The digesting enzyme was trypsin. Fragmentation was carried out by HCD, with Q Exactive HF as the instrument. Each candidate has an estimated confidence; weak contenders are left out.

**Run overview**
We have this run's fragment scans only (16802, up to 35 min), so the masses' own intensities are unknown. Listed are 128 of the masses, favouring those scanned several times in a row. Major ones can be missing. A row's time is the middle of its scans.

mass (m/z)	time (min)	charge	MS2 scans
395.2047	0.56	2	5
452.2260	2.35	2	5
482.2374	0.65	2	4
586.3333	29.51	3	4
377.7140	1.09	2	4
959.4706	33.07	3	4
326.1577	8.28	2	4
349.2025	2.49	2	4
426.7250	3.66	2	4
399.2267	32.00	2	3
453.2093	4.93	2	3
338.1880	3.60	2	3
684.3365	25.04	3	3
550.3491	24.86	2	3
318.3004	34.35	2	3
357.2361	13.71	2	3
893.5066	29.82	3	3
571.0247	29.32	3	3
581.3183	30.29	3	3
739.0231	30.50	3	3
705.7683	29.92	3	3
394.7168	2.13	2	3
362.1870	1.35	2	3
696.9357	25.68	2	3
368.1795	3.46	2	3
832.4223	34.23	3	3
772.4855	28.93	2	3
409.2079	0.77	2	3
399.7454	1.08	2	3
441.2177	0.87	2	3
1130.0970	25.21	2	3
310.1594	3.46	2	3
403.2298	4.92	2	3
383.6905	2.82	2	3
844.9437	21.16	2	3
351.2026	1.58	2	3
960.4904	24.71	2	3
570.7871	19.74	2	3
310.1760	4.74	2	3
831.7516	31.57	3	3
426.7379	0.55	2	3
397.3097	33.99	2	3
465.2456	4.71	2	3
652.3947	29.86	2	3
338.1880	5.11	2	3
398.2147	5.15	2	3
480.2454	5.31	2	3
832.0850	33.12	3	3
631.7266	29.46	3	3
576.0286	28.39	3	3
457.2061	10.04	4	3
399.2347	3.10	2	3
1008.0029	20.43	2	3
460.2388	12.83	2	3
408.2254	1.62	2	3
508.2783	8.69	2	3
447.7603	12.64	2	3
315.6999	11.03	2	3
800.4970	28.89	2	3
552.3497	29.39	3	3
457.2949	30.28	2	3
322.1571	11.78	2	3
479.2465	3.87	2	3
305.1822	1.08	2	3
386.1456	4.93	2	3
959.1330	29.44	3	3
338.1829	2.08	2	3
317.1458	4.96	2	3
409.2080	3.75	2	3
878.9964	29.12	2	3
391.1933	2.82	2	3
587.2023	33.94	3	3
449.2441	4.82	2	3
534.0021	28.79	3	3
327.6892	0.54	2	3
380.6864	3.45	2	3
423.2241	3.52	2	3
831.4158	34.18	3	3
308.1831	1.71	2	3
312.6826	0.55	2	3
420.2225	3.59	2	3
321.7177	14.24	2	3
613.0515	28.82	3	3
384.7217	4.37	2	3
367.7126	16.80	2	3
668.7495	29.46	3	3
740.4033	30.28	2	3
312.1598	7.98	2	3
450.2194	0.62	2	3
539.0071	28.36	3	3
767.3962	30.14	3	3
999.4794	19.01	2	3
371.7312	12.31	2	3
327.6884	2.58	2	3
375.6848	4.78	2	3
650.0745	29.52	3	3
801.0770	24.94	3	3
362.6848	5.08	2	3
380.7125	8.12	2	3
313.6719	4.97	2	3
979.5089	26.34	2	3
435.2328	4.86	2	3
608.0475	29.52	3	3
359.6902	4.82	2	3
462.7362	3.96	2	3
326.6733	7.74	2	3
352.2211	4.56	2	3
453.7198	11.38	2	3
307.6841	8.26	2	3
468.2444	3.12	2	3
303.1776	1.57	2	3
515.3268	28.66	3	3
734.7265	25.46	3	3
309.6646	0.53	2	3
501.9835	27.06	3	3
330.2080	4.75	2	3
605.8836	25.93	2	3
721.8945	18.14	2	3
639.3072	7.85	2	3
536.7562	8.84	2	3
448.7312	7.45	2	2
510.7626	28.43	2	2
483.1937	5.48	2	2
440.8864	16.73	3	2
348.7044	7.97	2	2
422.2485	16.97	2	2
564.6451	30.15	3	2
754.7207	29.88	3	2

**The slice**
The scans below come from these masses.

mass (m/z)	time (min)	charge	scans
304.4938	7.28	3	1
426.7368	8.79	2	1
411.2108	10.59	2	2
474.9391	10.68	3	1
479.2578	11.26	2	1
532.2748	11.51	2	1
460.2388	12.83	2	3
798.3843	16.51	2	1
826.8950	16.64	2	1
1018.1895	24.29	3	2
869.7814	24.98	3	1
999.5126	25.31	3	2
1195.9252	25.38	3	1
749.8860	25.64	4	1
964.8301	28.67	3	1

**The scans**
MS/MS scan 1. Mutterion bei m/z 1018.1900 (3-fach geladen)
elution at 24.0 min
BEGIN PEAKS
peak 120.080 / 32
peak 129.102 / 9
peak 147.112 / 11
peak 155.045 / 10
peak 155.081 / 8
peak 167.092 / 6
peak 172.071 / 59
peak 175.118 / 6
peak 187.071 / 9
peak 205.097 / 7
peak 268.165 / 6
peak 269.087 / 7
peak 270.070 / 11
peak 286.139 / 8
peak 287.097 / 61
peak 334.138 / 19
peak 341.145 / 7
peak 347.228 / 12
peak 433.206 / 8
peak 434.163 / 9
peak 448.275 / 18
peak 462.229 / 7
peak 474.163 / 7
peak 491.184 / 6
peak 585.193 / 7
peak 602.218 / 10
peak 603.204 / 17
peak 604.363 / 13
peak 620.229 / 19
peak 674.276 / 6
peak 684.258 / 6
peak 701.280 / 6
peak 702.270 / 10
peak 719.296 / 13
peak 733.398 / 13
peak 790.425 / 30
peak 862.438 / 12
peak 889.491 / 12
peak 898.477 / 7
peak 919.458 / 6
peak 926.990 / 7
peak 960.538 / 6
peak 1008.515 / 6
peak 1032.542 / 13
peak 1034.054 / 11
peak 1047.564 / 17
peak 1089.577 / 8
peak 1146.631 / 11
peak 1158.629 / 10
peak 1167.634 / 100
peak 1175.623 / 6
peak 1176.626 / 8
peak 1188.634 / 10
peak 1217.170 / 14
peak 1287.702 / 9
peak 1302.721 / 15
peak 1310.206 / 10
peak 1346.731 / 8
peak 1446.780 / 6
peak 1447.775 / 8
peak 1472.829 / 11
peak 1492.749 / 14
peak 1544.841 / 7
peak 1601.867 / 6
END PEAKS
First choice: NGDFGEVPGITLGH(cam)EGIGVVSAVGEGVTSLK - 0.85
Fragment ions: 147.112 [y1], 347.228 [y3], 448.275 [y4], 604.363 [y6], 790.425 [y8], 889.491 [y9], 960.538 [y10], 1047.564 [y11], 1146.631 [y12], 1302.721 [y14], 1472.829 [y16], 1601.867 [y17], 898.477 [y18 2+], 926.990 [y19 2+], 1034.054 [y21 2+], 1167.634 [y24 2+], 1217.170 [y25 2+], 1310.206 [y27 2+], 172.071 [b2], 287.097 [b3], 434.163 [b4], 491.184 [b5], 620.229 [b6], 719.296 [b7], 129.102 [y1-H2O], 1158.629 [y24-H2O 2+], 155.045 [b2-NH3], 269.087 [b3-H2O], 270.070 [b3-NH3], 474.163 [b5-NH3], 602.218 [b6-H2O], 603.204 [b6-NH3], 701.280 [b7-H2O], 702.270 [b7-NH3], 155.081 [internal-PG], 187.071 [internal-GE], 205.097 [internal-FG], 268.165 [internal-PGI], 286.139 [internal-GEV], 334.138 [internal-FGE], 433.206 [internal-FGEV], 120.080 [imm(F)]

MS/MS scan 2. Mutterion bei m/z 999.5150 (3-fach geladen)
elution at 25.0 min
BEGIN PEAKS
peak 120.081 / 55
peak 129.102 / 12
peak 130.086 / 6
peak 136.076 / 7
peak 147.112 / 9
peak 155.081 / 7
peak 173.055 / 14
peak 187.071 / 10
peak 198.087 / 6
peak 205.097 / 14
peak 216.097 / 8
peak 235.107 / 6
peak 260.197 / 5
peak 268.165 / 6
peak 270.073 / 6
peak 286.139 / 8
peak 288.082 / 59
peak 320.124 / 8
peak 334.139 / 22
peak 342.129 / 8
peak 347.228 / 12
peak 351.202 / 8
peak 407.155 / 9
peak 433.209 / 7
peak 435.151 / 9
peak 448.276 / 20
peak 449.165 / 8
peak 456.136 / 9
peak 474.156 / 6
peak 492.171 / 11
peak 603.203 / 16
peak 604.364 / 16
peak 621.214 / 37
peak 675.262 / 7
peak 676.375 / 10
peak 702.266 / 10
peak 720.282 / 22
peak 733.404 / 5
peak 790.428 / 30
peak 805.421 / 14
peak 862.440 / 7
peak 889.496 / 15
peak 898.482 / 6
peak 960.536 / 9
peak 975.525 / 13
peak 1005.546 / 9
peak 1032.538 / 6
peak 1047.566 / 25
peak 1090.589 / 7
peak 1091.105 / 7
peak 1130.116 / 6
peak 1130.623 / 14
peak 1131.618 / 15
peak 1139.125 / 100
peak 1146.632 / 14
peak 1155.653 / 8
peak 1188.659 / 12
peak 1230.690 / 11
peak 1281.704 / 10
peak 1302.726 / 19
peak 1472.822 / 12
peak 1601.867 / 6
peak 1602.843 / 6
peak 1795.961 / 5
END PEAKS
Against scan 1, the neutral mass is about 56.03 Da lighter. Recurring here: that scan's y8, y9, y10, y11, y12, y14, y16 and y17. Shifted by that mass: that scan's b5 to 435.151 (b4 here).
First choice: N(deam)GDFGEVPGITLGHEGIGVVSAVGEGVTSLK - 0.90
Fragment ions: 147.112 [y1], 260.197 [y2], 347.228 [y3], 448.276 [y4], 604.364 [y6], 733.404 [y7], 790.428 [y8], 889.496 [y9], 960.536 [y10], 1047.566 [y11], 1146.632 [y12], 1302.726 [y14], 1472.822 [y16], 1601.867 [y17], 1795.961 [y19], 898.482 [y19 2+], 1005.546 [y21 2+], 1090.589 [y23 2+], 1139.125 [y24 2+], 1188.659 [y25 2+], 173.055 [b2], 288.082 [b3], 435.151 [b4], 492.171 [b5], 621.214 [b6], 720.282 [b7], 129.102 [y1-H2O], 130.086 [y1-NH3], 1130.116 [y24-H2O 2+], 270.073 [b3-H2O], 474.156 [b5-H2O], 603.203 [b6-H2O], 702.266 [b7-H2O], 407.155 [a4], 155.081 [internal-PG], 187.071 [internal-GE], 205.097 [internal-FG], 268.165 [internal-PGI], 286.139 [internal-GEV], 320.124 [internal-GDF], 334.139 [internal-FGE], 433.209 [internal-FGEV], 449.165 [internal-DFGE], 120.081 [imm(F)], 1130.623 [y24-H2O 2+ iso1]

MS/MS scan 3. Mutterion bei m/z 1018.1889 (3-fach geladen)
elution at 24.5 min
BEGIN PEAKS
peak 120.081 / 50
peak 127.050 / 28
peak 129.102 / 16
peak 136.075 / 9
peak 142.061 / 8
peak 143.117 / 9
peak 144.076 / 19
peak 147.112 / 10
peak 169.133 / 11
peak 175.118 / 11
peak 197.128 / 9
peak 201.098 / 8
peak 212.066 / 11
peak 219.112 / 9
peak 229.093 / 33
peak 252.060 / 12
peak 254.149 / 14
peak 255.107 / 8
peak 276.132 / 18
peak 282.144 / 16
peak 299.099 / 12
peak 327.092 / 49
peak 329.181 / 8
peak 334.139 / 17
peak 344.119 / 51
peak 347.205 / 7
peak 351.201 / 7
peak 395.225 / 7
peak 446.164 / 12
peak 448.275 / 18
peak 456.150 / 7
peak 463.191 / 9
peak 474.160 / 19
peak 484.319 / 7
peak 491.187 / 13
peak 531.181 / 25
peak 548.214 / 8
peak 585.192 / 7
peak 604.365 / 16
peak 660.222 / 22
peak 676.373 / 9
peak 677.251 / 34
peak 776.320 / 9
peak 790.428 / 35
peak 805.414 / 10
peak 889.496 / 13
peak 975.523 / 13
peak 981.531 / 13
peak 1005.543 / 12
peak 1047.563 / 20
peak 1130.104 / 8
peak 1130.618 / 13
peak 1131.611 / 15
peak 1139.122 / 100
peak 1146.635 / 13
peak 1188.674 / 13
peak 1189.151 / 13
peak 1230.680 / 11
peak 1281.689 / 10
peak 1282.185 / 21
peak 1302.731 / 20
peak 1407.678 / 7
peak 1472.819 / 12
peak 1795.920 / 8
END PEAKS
The same precursor as scan 1. A modification may sit on another residue here, which would move the fragments between the two sites. Shared peaks include scan 1's y4, y6, y8, y9, y11, y12, y14 and y16.
First choice: (cam)-NGDFGEVPGITLGHEGIGVVSAVGEGVTSLK - 0.60
Fragment ions: 147.112 [y1], 448.275 [y4], 604.365 [y6], 790.428 [y8], 889.496 [y9], 1047.563 [y11], 1146.635 [y12], 1302.731 [y14], 1472.819 [y16], 1005.543 [y21 2+], 1139.122 [y24 2+], 1281.689 [y27 2+], 229.093 [b2], 344.119 [b3], 491.187 [b4], 548.214 [b5], 677.251 [b6], 776.320 [b7], 129.102 [y1-H2O], 1130.618 [y24-NH3 2+], 212.066 [b2-NH3], 327.092 [b3-NH3], 474.160 [b4-NH3], 531.181 [b5-NH3], 660.222 [b6-NH3], 144.076 [a1], 201.098 [a2], 463.191 [a4], 169.133 [internal-VP-CO], 197.128 [internal-VP], 254.149 [internal-VPG], 334.139 [internal-FGE], 120.081 [imm(F)], 1282.185 [y27 2+ iso1]

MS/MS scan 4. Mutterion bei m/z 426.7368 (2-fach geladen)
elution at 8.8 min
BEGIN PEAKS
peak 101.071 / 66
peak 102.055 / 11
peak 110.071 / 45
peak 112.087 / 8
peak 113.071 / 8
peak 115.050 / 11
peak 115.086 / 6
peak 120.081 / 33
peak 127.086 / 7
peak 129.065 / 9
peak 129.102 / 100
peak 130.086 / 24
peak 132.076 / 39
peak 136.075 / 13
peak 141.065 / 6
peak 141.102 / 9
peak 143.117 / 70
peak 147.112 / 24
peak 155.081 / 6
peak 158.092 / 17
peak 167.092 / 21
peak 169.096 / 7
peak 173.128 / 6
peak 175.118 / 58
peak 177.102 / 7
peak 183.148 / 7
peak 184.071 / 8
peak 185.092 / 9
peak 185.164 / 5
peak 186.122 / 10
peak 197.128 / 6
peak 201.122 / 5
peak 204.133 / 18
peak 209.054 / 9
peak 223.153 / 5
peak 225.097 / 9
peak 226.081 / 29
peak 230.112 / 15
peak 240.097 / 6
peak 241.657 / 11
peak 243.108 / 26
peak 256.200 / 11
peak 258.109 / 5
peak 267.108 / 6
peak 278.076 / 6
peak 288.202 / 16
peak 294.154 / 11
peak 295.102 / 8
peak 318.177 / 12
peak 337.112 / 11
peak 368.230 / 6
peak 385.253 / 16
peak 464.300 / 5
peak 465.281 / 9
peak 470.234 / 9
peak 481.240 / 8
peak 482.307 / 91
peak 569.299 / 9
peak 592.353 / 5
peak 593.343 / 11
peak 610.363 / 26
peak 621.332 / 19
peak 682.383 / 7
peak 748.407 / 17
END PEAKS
First choice: NQQPPIR - 0.99
Fragment ions: 175.118 [y1], 288.202 [y2], 385.253 [y3], 482.307 [y4], 241.657 [y4 2+], 610.363 [y5], 243.108 [b2], 158.092 [y1-NH3], 368.230 [y3-NH3], 465.281 [y4-NH3], 593.343 [y5-NH3], 225.097 [b2-H2O], 226.081 [b2-NH3], 101.071 [imm(Q)], 112.087 [imm(R-NH3)]

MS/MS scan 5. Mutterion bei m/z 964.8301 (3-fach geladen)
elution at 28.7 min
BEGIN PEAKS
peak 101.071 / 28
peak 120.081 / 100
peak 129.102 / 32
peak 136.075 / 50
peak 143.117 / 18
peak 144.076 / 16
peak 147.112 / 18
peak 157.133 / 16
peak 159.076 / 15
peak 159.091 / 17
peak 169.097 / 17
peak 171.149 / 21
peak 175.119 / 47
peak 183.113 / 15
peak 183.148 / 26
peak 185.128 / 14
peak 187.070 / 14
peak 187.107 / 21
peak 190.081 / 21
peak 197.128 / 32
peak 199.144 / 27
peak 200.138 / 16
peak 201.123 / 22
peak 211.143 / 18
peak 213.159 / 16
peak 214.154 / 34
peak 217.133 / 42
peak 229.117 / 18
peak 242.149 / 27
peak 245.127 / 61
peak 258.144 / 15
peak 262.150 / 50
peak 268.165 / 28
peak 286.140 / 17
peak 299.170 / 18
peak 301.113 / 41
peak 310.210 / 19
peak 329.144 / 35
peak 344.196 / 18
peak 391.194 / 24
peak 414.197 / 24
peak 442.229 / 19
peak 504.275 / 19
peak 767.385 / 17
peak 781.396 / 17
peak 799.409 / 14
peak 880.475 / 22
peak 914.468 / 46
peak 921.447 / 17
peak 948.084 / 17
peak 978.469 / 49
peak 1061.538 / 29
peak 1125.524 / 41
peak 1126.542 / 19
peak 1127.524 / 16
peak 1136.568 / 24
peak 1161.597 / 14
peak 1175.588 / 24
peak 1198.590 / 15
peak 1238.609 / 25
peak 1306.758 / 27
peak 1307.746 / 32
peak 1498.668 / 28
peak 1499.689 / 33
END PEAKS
First choice: VVSIGDIDVANDLPFVLFGGM(ox)NVLESR - 0.90
Fragment ions: 175.119 [y1], 262.150 [y2], 391.194 [y3], 504.275 [y4], 921.447 [y8], 978.469 [y9], 1125.524 [y10], 1238.609 [y11], 1161.597 [y21 2+], 199.144 [b2], 799.409 [b8], 1198.590 [b12], 245.127 [y2-NH3], 914.468 [y9-CH4SO], 1061.538 [y10-CH4SO], 268.165 [b3-H2O], 781.396 [b8-H2O], 880.475 [b9-H2O], 171.149 [a2], 258.144 [internal-SIG], 286.140 [internal-IGD], 301.113 [internal-AND], 344.196 [internal-PFV], 414.197 [internal-ANDL], 120.081 [imm(F)]

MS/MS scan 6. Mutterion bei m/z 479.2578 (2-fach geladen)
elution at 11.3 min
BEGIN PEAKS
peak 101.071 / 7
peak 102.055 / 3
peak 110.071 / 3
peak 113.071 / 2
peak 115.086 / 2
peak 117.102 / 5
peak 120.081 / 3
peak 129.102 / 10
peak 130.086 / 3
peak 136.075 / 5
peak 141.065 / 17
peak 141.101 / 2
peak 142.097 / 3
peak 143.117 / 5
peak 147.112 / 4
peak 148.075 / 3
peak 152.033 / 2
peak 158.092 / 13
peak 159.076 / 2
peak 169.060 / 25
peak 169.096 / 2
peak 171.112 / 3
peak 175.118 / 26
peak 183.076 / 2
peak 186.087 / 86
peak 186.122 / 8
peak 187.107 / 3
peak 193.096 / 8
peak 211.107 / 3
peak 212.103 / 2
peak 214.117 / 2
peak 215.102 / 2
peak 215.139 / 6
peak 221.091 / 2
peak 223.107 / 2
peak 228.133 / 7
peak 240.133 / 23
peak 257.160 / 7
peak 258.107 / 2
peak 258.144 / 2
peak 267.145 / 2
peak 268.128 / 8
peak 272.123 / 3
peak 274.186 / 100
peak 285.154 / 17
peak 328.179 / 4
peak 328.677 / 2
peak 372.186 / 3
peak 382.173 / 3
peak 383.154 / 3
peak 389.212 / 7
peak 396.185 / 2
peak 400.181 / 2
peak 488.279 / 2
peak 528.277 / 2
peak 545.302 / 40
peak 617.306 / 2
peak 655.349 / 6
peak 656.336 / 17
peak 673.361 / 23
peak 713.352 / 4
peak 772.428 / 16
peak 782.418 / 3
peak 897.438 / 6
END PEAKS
First choice: ANVQGVDVR - 0.99
Fragment ions: 175.118 [y1], 274.186 [y2], 389.212 [y3], 488.279 [y4], 545.302 [y5], 673.361 [y6], 772.428 [y7], 186.087 [b2], 285.154 [b3], 372.186 [y3-NH3], 528.277 [y5-NH3], 655.349 [y6-H2O], 656.336 [y6-NH3], 328.179 [y6-H2O 2+], 169.060 [b2-NH3], 267.145 [b3-H2O], 268.128 [b3-NH3], 396.185 [b4-NH3], 158.092 [a2], 257.160 [a3], 186.122 [internal-NV-CO], 187.107 [internal-VD-CO], 214.117 [internal-NV], 215.102 [internal-VD], 228.133 [internal-VQ], 272.123 [internal-GVD], 400.181 [internal-QGVD], 101.071 [imm(Q)]

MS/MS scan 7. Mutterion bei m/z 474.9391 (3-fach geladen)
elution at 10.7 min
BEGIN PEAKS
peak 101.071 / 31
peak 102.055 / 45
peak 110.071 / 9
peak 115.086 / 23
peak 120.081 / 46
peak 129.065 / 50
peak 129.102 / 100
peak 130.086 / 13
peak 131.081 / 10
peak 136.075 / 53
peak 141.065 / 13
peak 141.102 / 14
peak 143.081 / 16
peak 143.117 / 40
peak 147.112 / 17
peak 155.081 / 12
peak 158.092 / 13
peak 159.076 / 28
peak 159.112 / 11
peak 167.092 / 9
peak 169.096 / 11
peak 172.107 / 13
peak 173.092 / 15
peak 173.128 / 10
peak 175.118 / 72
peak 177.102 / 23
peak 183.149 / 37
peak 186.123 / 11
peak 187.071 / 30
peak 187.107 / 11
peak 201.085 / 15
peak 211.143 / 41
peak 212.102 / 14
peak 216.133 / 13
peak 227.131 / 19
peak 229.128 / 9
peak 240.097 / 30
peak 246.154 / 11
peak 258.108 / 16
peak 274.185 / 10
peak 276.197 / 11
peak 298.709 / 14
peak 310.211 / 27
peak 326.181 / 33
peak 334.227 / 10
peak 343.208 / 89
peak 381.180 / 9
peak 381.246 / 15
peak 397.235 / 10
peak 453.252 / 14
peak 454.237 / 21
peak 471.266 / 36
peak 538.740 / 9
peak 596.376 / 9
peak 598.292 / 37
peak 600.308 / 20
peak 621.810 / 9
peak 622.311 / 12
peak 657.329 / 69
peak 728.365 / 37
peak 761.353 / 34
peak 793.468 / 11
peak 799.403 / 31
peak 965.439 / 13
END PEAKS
First choice: VSKPLVAAGEQPAR - 0.99
Fragment ions: 175.118 [y1], 246.154 [y2], 343.208 [y3], 172.107 [y3 2+], 471.266 [y4], 600.308 [y5], 657.329 [y6], 728.365 [y7], 799.403 [y8], 187.107 [b2], 158.092 [y1-NH3], 229.128 [y2-NH3], 326.181 [y3-NH3], 453.252 [y4-H2O], 454.237 [y4-NH3], 169.096 [b2-H2O], 159.112 [a2], 240.097 [internal-AGE-H2O], 258.108 [internal-AGE], 310.211 [internal-PLV], 381.246 [internal-PLVA], 101.071 [imm(Q)], 102.055 [imm(E)]

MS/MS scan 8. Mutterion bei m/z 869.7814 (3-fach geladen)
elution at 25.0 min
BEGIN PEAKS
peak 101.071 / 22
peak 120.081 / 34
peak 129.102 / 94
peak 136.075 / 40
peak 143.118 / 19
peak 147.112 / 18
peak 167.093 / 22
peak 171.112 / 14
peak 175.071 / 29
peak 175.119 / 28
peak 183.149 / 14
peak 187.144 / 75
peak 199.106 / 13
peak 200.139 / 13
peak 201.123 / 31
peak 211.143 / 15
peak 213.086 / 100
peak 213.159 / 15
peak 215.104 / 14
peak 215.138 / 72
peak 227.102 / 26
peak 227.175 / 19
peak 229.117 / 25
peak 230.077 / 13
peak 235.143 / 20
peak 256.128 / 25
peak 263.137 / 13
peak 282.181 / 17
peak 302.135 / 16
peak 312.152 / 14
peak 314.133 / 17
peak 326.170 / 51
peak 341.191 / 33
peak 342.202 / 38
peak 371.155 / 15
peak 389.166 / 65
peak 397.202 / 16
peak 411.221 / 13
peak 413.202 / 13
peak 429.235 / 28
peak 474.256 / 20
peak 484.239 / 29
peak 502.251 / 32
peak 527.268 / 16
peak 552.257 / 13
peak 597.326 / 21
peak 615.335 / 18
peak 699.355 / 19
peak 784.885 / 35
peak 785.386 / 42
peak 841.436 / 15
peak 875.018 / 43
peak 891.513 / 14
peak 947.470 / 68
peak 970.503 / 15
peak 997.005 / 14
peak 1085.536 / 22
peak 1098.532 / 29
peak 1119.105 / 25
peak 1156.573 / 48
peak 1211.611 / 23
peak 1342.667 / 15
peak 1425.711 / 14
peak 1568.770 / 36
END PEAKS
First choice: SSVDILVPDLPESVADATVATWH(cam)K - 0.90
Fragment ions: 147.112 [y1], 341.191 [y2], 527.268 [y3], 699.355 [y5], 970.503 [y8], 1085.536 [y9], 1156.573 [y10], 1342.667 [y12], 1568.770 [y14], 784.885 [y14 2+], 841.436 [y15 2+], 947.470 [y17 2+], 997.005 [y18 2+], 175.071 [b2], 389.166 [b4], 502.251 [b5], 615.335 [b6], 129.102 [y1-H2O], 256.128 [b3-H2O], 371.155 [b4-H2O], 484.239 [b5-H2O], 597.326 [b6-H2O], 474.256 [a5], 302.135 [internal-SVD], 314.133 [internal-PES], 326.170 [internal-PDL], 342.202 [internal-DIL], 413.202 [internal-PESV], 785.386 [y14 2+ iso1]

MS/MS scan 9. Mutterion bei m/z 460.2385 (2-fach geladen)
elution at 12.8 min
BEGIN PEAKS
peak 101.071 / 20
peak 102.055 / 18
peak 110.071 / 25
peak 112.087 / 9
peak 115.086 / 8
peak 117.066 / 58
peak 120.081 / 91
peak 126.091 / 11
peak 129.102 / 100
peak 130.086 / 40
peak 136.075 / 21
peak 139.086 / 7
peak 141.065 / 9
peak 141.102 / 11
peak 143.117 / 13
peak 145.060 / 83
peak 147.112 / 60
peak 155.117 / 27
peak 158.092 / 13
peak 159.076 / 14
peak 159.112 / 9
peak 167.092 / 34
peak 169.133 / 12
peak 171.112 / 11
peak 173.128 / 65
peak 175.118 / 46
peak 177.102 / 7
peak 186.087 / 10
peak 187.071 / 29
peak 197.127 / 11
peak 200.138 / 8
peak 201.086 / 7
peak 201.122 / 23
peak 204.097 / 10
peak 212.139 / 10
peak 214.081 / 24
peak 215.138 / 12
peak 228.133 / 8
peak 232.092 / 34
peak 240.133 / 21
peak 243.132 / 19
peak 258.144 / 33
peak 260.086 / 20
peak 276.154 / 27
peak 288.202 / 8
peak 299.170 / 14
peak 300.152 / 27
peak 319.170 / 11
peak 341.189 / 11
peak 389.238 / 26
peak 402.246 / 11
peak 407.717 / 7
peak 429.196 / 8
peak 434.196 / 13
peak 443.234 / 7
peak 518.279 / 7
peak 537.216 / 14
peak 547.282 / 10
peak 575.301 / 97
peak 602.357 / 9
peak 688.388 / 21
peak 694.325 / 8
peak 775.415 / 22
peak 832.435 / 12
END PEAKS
First choice: SGSLGELEK - 0.99
Fragment ions: 147.112 [y1], 276.154 [y2], 389.238 [y3], 518.279 [y4], 575.301 [y5], 688.388 [y6], 775.415 [y7], 832.435 [y8], 145.060 [b2], 232.092 [b3], 129.102 [y1-H2O], 130.086 [y1-NH3], 258.144 [y2-H2O], 407.717 [y8-H2O 2+], 214.081 [b3-H2O], 117.066 [a2], 204.097 [a3], 300.152 [internal-LGE], 429.196 [internal-GELE], 102.055 [imm(E)]

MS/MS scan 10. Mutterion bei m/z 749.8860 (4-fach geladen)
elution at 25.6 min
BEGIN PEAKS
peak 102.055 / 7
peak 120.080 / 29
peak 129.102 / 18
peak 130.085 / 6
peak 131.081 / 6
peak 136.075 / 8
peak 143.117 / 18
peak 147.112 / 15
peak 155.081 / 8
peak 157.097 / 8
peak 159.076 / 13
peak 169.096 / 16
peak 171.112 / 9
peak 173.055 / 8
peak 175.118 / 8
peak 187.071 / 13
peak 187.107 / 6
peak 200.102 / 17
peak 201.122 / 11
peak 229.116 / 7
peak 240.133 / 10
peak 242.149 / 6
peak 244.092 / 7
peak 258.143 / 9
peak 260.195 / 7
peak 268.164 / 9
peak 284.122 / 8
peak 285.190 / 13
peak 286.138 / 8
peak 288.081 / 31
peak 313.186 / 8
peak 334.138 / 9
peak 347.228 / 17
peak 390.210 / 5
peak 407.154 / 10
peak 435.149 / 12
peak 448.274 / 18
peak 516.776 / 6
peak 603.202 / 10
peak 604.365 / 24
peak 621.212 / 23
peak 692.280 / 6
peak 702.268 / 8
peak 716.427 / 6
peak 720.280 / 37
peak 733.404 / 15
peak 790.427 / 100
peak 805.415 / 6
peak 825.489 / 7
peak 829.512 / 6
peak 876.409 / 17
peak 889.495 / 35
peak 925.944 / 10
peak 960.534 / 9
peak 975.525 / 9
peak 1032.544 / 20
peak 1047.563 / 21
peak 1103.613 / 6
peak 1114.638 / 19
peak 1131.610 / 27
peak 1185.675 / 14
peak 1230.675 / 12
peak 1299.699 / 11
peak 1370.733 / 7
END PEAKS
Same neutral mass as scan 2, at another charge. Recurring here: scan 2's y3, y4, y6, y7, y8, y9, y10 and y11.
First choice: N(deam)GDFGEVPGITLGHEGIGVVSAVGEGVTSLK - 0.98
Fragment ions: 147.112 [y1], 260.195 [y2], 347.228 [y3], 448.274 [y4], 604.365 [y6], 733.404 [y7], 790.427 [y8], 889.495 [y9], 960.534 [y10], 1047.563 [y11], 173.055 [b2], 288.081 [b3], 435.149 [b4], 621.212 [b6], 720.280 [b7], 876.409 [b18 2+], 925.944 [b19 2+], 129.102 [y1-H2O], 130.085 [y1-NH3], 603.202 [b6-H2O], 702.268 [b7-H2O], 407.154 [a4], 692.280 [a7], 131.081 [internal-SA-CO], 143.117 [internal-GI-CO], 155.081 [internal-PG], 157.097 [internal-GV], 159.076 [internal-SA], 169.096 [internal-VS-H2O], 171.112 [internal-GI], 187.071 [internal-GE], 187.107 [internal-VS], 201.122 [internal-VT], 229.116 [internal-EV], 240.133 [internal-VSA-H2O], 244.092 [internal-GEG], 258.143 [internal-VSA], 268.164 [internal-PGI], 286.138 [internal-GEV], 334.138 [internal-FGE], 102.055 [imm(E)], 120.080 [imm(F)]

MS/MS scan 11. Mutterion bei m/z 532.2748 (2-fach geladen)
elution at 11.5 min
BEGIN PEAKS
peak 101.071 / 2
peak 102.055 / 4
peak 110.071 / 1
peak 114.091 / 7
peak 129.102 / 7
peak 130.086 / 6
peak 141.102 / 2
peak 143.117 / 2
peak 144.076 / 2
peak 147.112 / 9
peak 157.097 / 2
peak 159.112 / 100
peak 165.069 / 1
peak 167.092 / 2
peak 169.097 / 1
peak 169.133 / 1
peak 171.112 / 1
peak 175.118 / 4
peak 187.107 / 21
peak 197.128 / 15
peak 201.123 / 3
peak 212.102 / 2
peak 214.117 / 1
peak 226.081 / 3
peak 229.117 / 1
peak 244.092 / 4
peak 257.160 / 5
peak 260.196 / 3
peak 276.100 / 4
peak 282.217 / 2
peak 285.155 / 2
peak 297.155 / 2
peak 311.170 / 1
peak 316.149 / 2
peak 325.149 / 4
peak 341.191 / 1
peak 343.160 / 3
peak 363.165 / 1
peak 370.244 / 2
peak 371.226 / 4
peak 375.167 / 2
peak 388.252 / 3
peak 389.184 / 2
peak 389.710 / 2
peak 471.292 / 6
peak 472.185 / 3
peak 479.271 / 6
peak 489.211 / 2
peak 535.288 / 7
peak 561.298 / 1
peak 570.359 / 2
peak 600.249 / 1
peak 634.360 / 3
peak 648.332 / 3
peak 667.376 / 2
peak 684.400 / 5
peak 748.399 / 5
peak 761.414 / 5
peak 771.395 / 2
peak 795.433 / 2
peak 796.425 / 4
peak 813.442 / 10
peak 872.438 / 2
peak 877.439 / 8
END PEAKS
First choice: SVENVM(ox)QLK - 0.50; SVENVM(ox)QIK - 0.50
Mass alone cannot separate the I and L versions.
Fragment ions (first sequence): 147.112 [y1], 260.196 [y2], 388.252 [y3], 535.288 [y4], 634.360 [y5], 748.399 [y6], 877.439 [y7], 187.107 [b2], 316.149 [b3], 129.102 [y1-H2O], 130.086 [y1-NH3], 370.244 [y3-H2O], 371.226 [y3-NH3], 471.292 [y4-CH4SO], 570.359 [y5-CH4SO], 684.400 [y6-CH4SO], 813.442 [y7-CH4SO], 169.097 [b2-H2O], 159.112 [a2], 201.123 [internal-VE-CO], 214.117 [internal-NV], 226.081 [internal-EN-H2O], 229.117 [internal-VE], 244.092 [internal-EN], 276.100 [internal-M(ox)Q], 325.149 [internal-VEN-H2O], 343.160 [internal-VEN], 375.167 [internal-VM(ox)Q], 389.184 [internal-M(ox)QL], 489.211 [internal-NVM(ox)Q], 101.071 [imm(Q)], 102.055 [imm(E)]

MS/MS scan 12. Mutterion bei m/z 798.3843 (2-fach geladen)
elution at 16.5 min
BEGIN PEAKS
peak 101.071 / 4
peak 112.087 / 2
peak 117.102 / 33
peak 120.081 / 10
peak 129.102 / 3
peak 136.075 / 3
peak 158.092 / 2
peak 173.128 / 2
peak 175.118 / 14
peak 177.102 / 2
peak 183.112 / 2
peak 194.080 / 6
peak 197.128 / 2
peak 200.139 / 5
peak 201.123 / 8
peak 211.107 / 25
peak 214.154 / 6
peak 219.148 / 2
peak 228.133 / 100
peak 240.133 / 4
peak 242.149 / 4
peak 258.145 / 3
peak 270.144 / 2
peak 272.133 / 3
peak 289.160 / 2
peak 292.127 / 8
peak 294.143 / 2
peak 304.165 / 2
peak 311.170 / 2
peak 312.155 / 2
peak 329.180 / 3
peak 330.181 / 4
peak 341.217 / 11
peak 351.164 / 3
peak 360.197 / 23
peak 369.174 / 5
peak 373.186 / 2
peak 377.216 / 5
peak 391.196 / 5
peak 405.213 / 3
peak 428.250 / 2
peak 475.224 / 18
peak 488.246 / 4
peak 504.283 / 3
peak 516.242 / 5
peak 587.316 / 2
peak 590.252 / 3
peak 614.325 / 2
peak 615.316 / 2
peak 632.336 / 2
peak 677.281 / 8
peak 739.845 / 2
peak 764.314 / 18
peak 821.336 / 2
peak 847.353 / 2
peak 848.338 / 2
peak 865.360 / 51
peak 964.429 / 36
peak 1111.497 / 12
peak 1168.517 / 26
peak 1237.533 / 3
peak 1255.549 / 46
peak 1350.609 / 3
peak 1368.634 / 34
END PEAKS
First choice: VQLSGFVTSSDDANR - 0.99
Fragment ions: 175.118 [y1], 289.160 [y2], 360.197 [y3], 475.224 [y4], 590.252 [y5], 677.281 [y6], 764.314 [y7], 865.360 [y8], 964.429 [y9], 1111.497 [y10], 1168.517 [y11], 1255.549 [y12], 1368.634 [y13], 228.133 [b2], 341.217 [b3], 428.250 [b4], 632.336 [b6], 158.092 [y1-NH3], 272.133 [y2-NH3], 847.353 [y8-H2O], 848.338 [y8-NH3], 1237.533 [y12-H2O], 739.845 [y14-H2O 2+], 211.107 [b2-NH3], 614.325 [b6-H2O], 615.316 [b6-NH3], 200.139 [a2], 173.128 [internal-LS-CO], 183.112 [internal-LS-H2O], 201.123 [internal-LS], 214.154 [internal-QL-CO], 240.133 [internal-LSG-H2O], 242.149 [internal-QL], 258.145 [internal-LSG], 292.127 [internal-SGF], 304.165 [internal-GFV], 311.170 [internal-QLS-H2O], 329.180 [internal-QLS], 391.196 [internal-SGFV], 405.213 [internal-LSGF], 101.071 [imm(Q)], 112.087 [imm(R-NH3)], 120.081 [imm(F)]

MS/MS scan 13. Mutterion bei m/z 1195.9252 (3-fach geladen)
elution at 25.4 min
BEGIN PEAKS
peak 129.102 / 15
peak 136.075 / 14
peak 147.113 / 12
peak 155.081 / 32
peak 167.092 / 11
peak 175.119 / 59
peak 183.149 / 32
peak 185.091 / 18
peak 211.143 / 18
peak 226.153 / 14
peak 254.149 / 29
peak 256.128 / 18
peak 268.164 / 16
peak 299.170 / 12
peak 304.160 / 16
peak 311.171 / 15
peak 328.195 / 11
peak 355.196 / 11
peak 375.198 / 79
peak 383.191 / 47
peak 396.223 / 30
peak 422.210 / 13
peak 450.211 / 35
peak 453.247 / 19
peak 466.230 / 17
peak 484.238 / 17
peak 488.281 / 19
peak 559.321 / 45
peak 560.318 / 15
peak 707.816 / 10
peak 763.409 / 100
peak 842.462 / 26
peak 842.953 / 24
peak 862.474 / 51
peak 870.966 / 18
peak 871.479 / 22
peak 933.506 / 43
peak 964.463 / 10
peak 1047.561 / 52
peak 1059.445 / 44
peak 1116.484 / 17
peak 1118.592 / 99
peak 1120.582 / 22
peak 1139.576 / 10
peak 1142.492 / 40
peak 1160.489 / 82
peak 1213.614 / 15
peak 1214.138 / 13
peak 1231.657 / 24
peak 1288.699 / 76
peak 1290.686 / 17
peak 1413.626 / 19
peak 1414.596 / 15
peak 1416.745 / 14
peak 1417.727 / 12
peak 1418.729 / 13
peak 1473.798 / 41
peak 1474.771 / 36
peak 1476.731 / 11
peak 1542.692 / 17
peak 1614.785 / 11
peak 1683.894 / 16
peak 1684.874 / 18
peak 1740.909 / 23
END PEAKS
First choice: TPGH(cam)PEYGYTPGVETTTGPLGQGIANAVGFAIAER - 0.65
Fragment ions: 175.119 [y1], 304.160 [y2], 375.198 [y3], 488.281 [y4], 559.321 [y5], 763.409 [y7], 862.474 [y8], 933.506 [y9], 1047.561 [y10], 1118.592 [y11], 1231.657 [y12], 1288.699 [y13], 1416.745 [y14], 1473.798 [y15], 1683.894 [y17], 842.462 [y17 2+], 1740.909 [y18], 870.966 [y18 2+], 1213.614 [y25 2+], 256.128 [b3], 450.211 [b4], 1059.445 [b9], 1160.489 [b10], 1413.626 [b13], 1542.692 [b14], 1142.492 [b10-H2O], 422.210 [a4], 155.081 [internal-PG], 183.149 [internal-PL-CO], 211.143 [internal-PL], 254.149 [internal-PGV], 268.164 [internal-GPL], 299.170 [internal-LGQ], 355.196 [internal-TPGV], 383.191 [internal-PGVE], 396.223 [internal-PLGQ], 453.247 [internal-PLGQG], 484.238 [internal-PGVET], 136.075 [imm(Y)]

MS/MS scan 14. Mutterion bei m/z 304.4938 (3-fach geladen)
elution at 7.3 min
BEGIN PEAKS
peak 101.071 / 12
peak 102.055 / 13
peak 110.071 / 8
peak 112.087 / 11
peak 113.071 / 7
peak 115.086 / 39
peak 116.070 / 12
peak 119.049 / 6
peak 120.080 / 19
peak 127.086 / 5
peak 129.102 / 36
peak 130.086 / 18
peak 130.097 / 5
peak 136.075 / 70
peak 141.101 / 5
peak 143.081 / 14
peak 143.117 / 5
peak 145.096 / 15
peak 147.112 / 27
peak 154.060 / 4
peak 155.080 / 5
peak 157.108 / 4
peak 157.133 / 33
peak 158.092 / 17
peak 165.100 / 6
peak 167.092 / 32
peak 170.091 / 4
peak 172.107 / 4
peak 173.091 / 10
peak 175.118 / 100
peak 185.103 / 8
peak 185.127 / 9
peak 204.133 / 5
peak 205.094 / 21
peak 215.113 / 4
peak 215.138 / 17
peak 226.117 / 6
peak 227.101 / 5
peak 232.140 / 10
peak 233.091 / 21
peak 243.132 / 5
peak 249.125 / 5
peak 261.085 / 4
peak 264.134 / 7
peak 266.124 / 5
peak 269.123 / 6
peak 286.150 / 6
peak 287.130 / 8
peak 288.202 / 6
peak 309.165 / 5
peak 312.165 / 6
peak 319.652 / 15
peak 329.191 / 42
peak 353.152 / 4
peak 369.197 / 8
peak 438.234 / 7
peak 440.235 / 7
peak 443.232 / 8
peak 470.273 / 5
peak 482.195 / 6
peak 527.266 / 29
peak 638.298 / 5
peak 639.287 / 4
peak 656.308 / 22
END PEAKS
First choice: AALESAH(cam)R - 0.75
Fragment ions: 175.118 [y1], 369.197 [y2], 185.103 [y2 2+], 440.235 [y3], 527.266 [y4], 264.134 [y4 2+], 656.308 [y5], 143.081 [b2], 157.108 [y1-H2O], 158.092 [y1-NH3], 638.298 [y5-H2O], 639.287 [y5-NH3], 319.652 [y5-H2O 2+], 115.086 [a2], 353.152 [internal-SAH(cam)], 482.195 [internal-ESAH(cam)], 102.055 [imm(E)], 110.071 [imm(H)], 112.087 [imm(R-NH3)]

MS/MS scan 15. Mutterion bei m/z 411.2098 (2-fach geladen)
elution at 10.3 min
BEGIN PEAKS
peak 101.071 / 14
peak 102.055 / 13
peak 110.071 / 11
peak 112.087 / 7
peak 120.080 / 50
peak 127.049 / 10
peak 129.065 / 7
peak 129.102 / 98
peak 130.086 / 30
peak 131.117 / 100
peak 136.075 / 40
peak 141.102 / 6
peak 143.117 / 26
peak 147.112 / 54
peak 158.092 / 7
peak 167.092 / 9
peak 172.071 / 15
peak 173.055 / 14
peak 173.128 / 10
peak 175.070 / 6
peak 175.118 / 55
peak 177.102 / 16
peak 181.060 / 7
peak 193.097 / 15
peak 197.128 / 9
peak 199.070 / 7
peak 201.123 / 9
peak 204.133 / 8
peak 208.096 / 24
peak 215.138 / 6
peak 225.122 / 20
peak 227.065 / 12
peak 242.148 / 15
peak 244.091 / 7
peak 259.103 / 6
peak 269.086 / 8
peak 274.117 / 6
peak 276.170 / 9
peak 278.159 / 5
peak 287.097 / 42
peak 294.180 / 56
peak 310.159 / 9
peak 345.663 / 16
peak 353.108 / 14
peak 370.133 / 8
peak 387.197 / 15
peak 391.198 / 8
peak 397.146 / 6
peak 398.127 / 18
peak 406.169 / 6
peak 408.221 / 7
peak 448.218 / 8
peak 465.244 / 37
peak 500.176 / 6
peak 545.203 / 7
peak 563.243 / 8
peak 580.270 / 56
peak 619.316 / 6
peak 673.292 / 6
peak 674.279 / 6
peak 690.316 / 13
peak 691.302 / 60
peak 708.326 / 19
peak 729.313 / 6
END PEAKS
First choice: LQDGNFK - 0.99
Fragment ions: 147.112 [y1], 294.180 [y2], 408.221 [y3], 465.244 [y4], 580.270 [y5], 708.326 [y6], 242.148 [b2], 129.102 [y1-H2O], 130.086 [y1-NH3], 276.170 [y2-H2O], 391.198 [y3-NH3], 448.218 [y4-NH3], 563.243 [y5-NH3], 690.316 [y6-H2O], 691.302 [y6-NH3], 345.663 [y6-H2O 2+], 225.122 [b2-NH3], 287.097 [internal-DGN], 101.071 [imm(Q)], 120.080 [imm(F)]

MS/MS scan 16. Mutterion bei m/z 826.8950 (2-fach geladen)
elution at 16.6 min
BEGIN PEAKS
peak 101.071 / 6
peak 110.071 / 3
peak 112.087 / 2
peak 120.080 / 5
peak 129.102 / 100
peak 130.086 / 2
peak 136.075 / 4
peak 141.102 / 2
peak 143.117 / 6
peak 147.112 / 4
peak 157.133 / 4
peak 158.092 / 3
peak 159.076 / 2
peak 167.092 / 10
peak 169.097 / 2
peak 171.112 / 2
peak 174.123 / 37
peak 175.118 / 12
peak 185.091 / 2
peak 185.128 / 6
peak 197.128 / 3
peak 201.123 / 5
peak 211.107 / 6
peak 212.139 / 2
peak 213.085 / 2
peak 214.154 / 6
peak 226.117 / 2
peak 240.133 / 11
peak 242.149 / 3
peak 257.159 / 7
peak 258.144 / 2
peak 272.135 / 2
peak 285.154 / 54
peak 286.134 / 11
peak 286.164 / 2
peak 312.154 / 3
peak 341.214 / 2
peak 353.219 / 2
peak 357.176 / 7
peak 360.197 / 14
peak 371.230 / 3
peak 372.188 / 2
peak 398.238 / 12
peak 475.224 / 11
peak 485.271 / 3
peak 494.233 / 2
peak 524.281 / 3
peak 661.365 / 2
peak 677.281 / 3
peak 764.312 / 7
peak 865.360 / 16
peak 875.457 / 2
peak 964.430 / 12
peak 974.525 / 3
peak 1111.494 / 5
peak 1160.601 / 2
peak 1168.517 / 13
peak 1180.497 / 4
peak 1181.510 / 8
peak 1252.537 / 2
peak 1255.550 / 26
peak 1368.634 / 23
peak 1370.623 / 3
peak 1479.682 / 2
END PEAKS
Relative to scan 12, the neutral mass is about 57.02 Da heavier. Recurring here: that scan's y6, y7, y8, y9, y10, y11, y12 and y13. Shifted by that mass: that scan's b2 to 285.154, b3 to 398.238, b4 to 485.271.
First choice: (cam)-VQLSGFVTSSDDANR - 0.70
Fragment ions: 175.118 [y1], 360.197 [y3], 475.224 [y4], 677.281 [y6], 764.312 [y7], 865.360 [y8], 964.430 [y9], 1111.494 [y10], 1168.517 [y11], 1255.550 [y12], 1368.634 [y13], 285.154 [b2], 398.238 [b3], 485.271 [b4], 158.092 [y1-NH3], 272.135 [y2-NH3], 524.281 [b5-H2O], 129.102 [a1], 257.159 [a2], 201.123 [internal-LS], 214.154 [internal-QL-CO], 240.133 [internal-LSG-H2O], 242.149 [internal-QL], 258.144 [internal-LSG], 101.071 [imm(Q)], 112.087 [imm(R-NH3)], 120.080 [imm(F)]

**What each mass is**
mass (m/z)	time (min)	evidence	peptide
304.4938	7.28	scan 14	AALESAH(cam)R (uncertain)
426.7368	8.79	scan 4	NQQPPIR
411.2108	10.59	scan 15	LQDGNFK
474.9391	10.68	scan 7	VSKPLVAAGEQPAR
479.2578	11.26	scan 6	ANVQGVDVR
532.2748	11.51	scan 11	SVENVM(ox)QLK (I or L uncertain)
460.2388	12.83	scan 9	SGSLGELEK
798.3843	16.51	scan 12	VQLSGFVTSSDDANR
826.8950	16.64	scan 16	(cam)-VQLSGFVTSSDDANR (uncertain)
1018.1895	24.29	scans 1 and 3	NGDFGEVPGITLGH(cam)EGIGVVSAVGEGVTSLK
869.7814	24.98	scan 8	SSVDILVPDLPESVADATVATWH(cam)K
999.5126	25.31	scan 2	N(deam)GDFGEVPGITLGHEGIGVVSAVGEGVTSLK
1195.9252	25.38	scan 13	TPGH(cam)PEYGYTPGVETTTGPLGQGIANAVGFAIAER (uncertain)
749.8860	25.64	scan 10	N(deam)GDFGEVPGITLGHEGIGVVSAVGEGVTSLK
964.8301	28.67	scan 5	VVSIGDIDVANDLPFVLFGGM(ox)NVLESR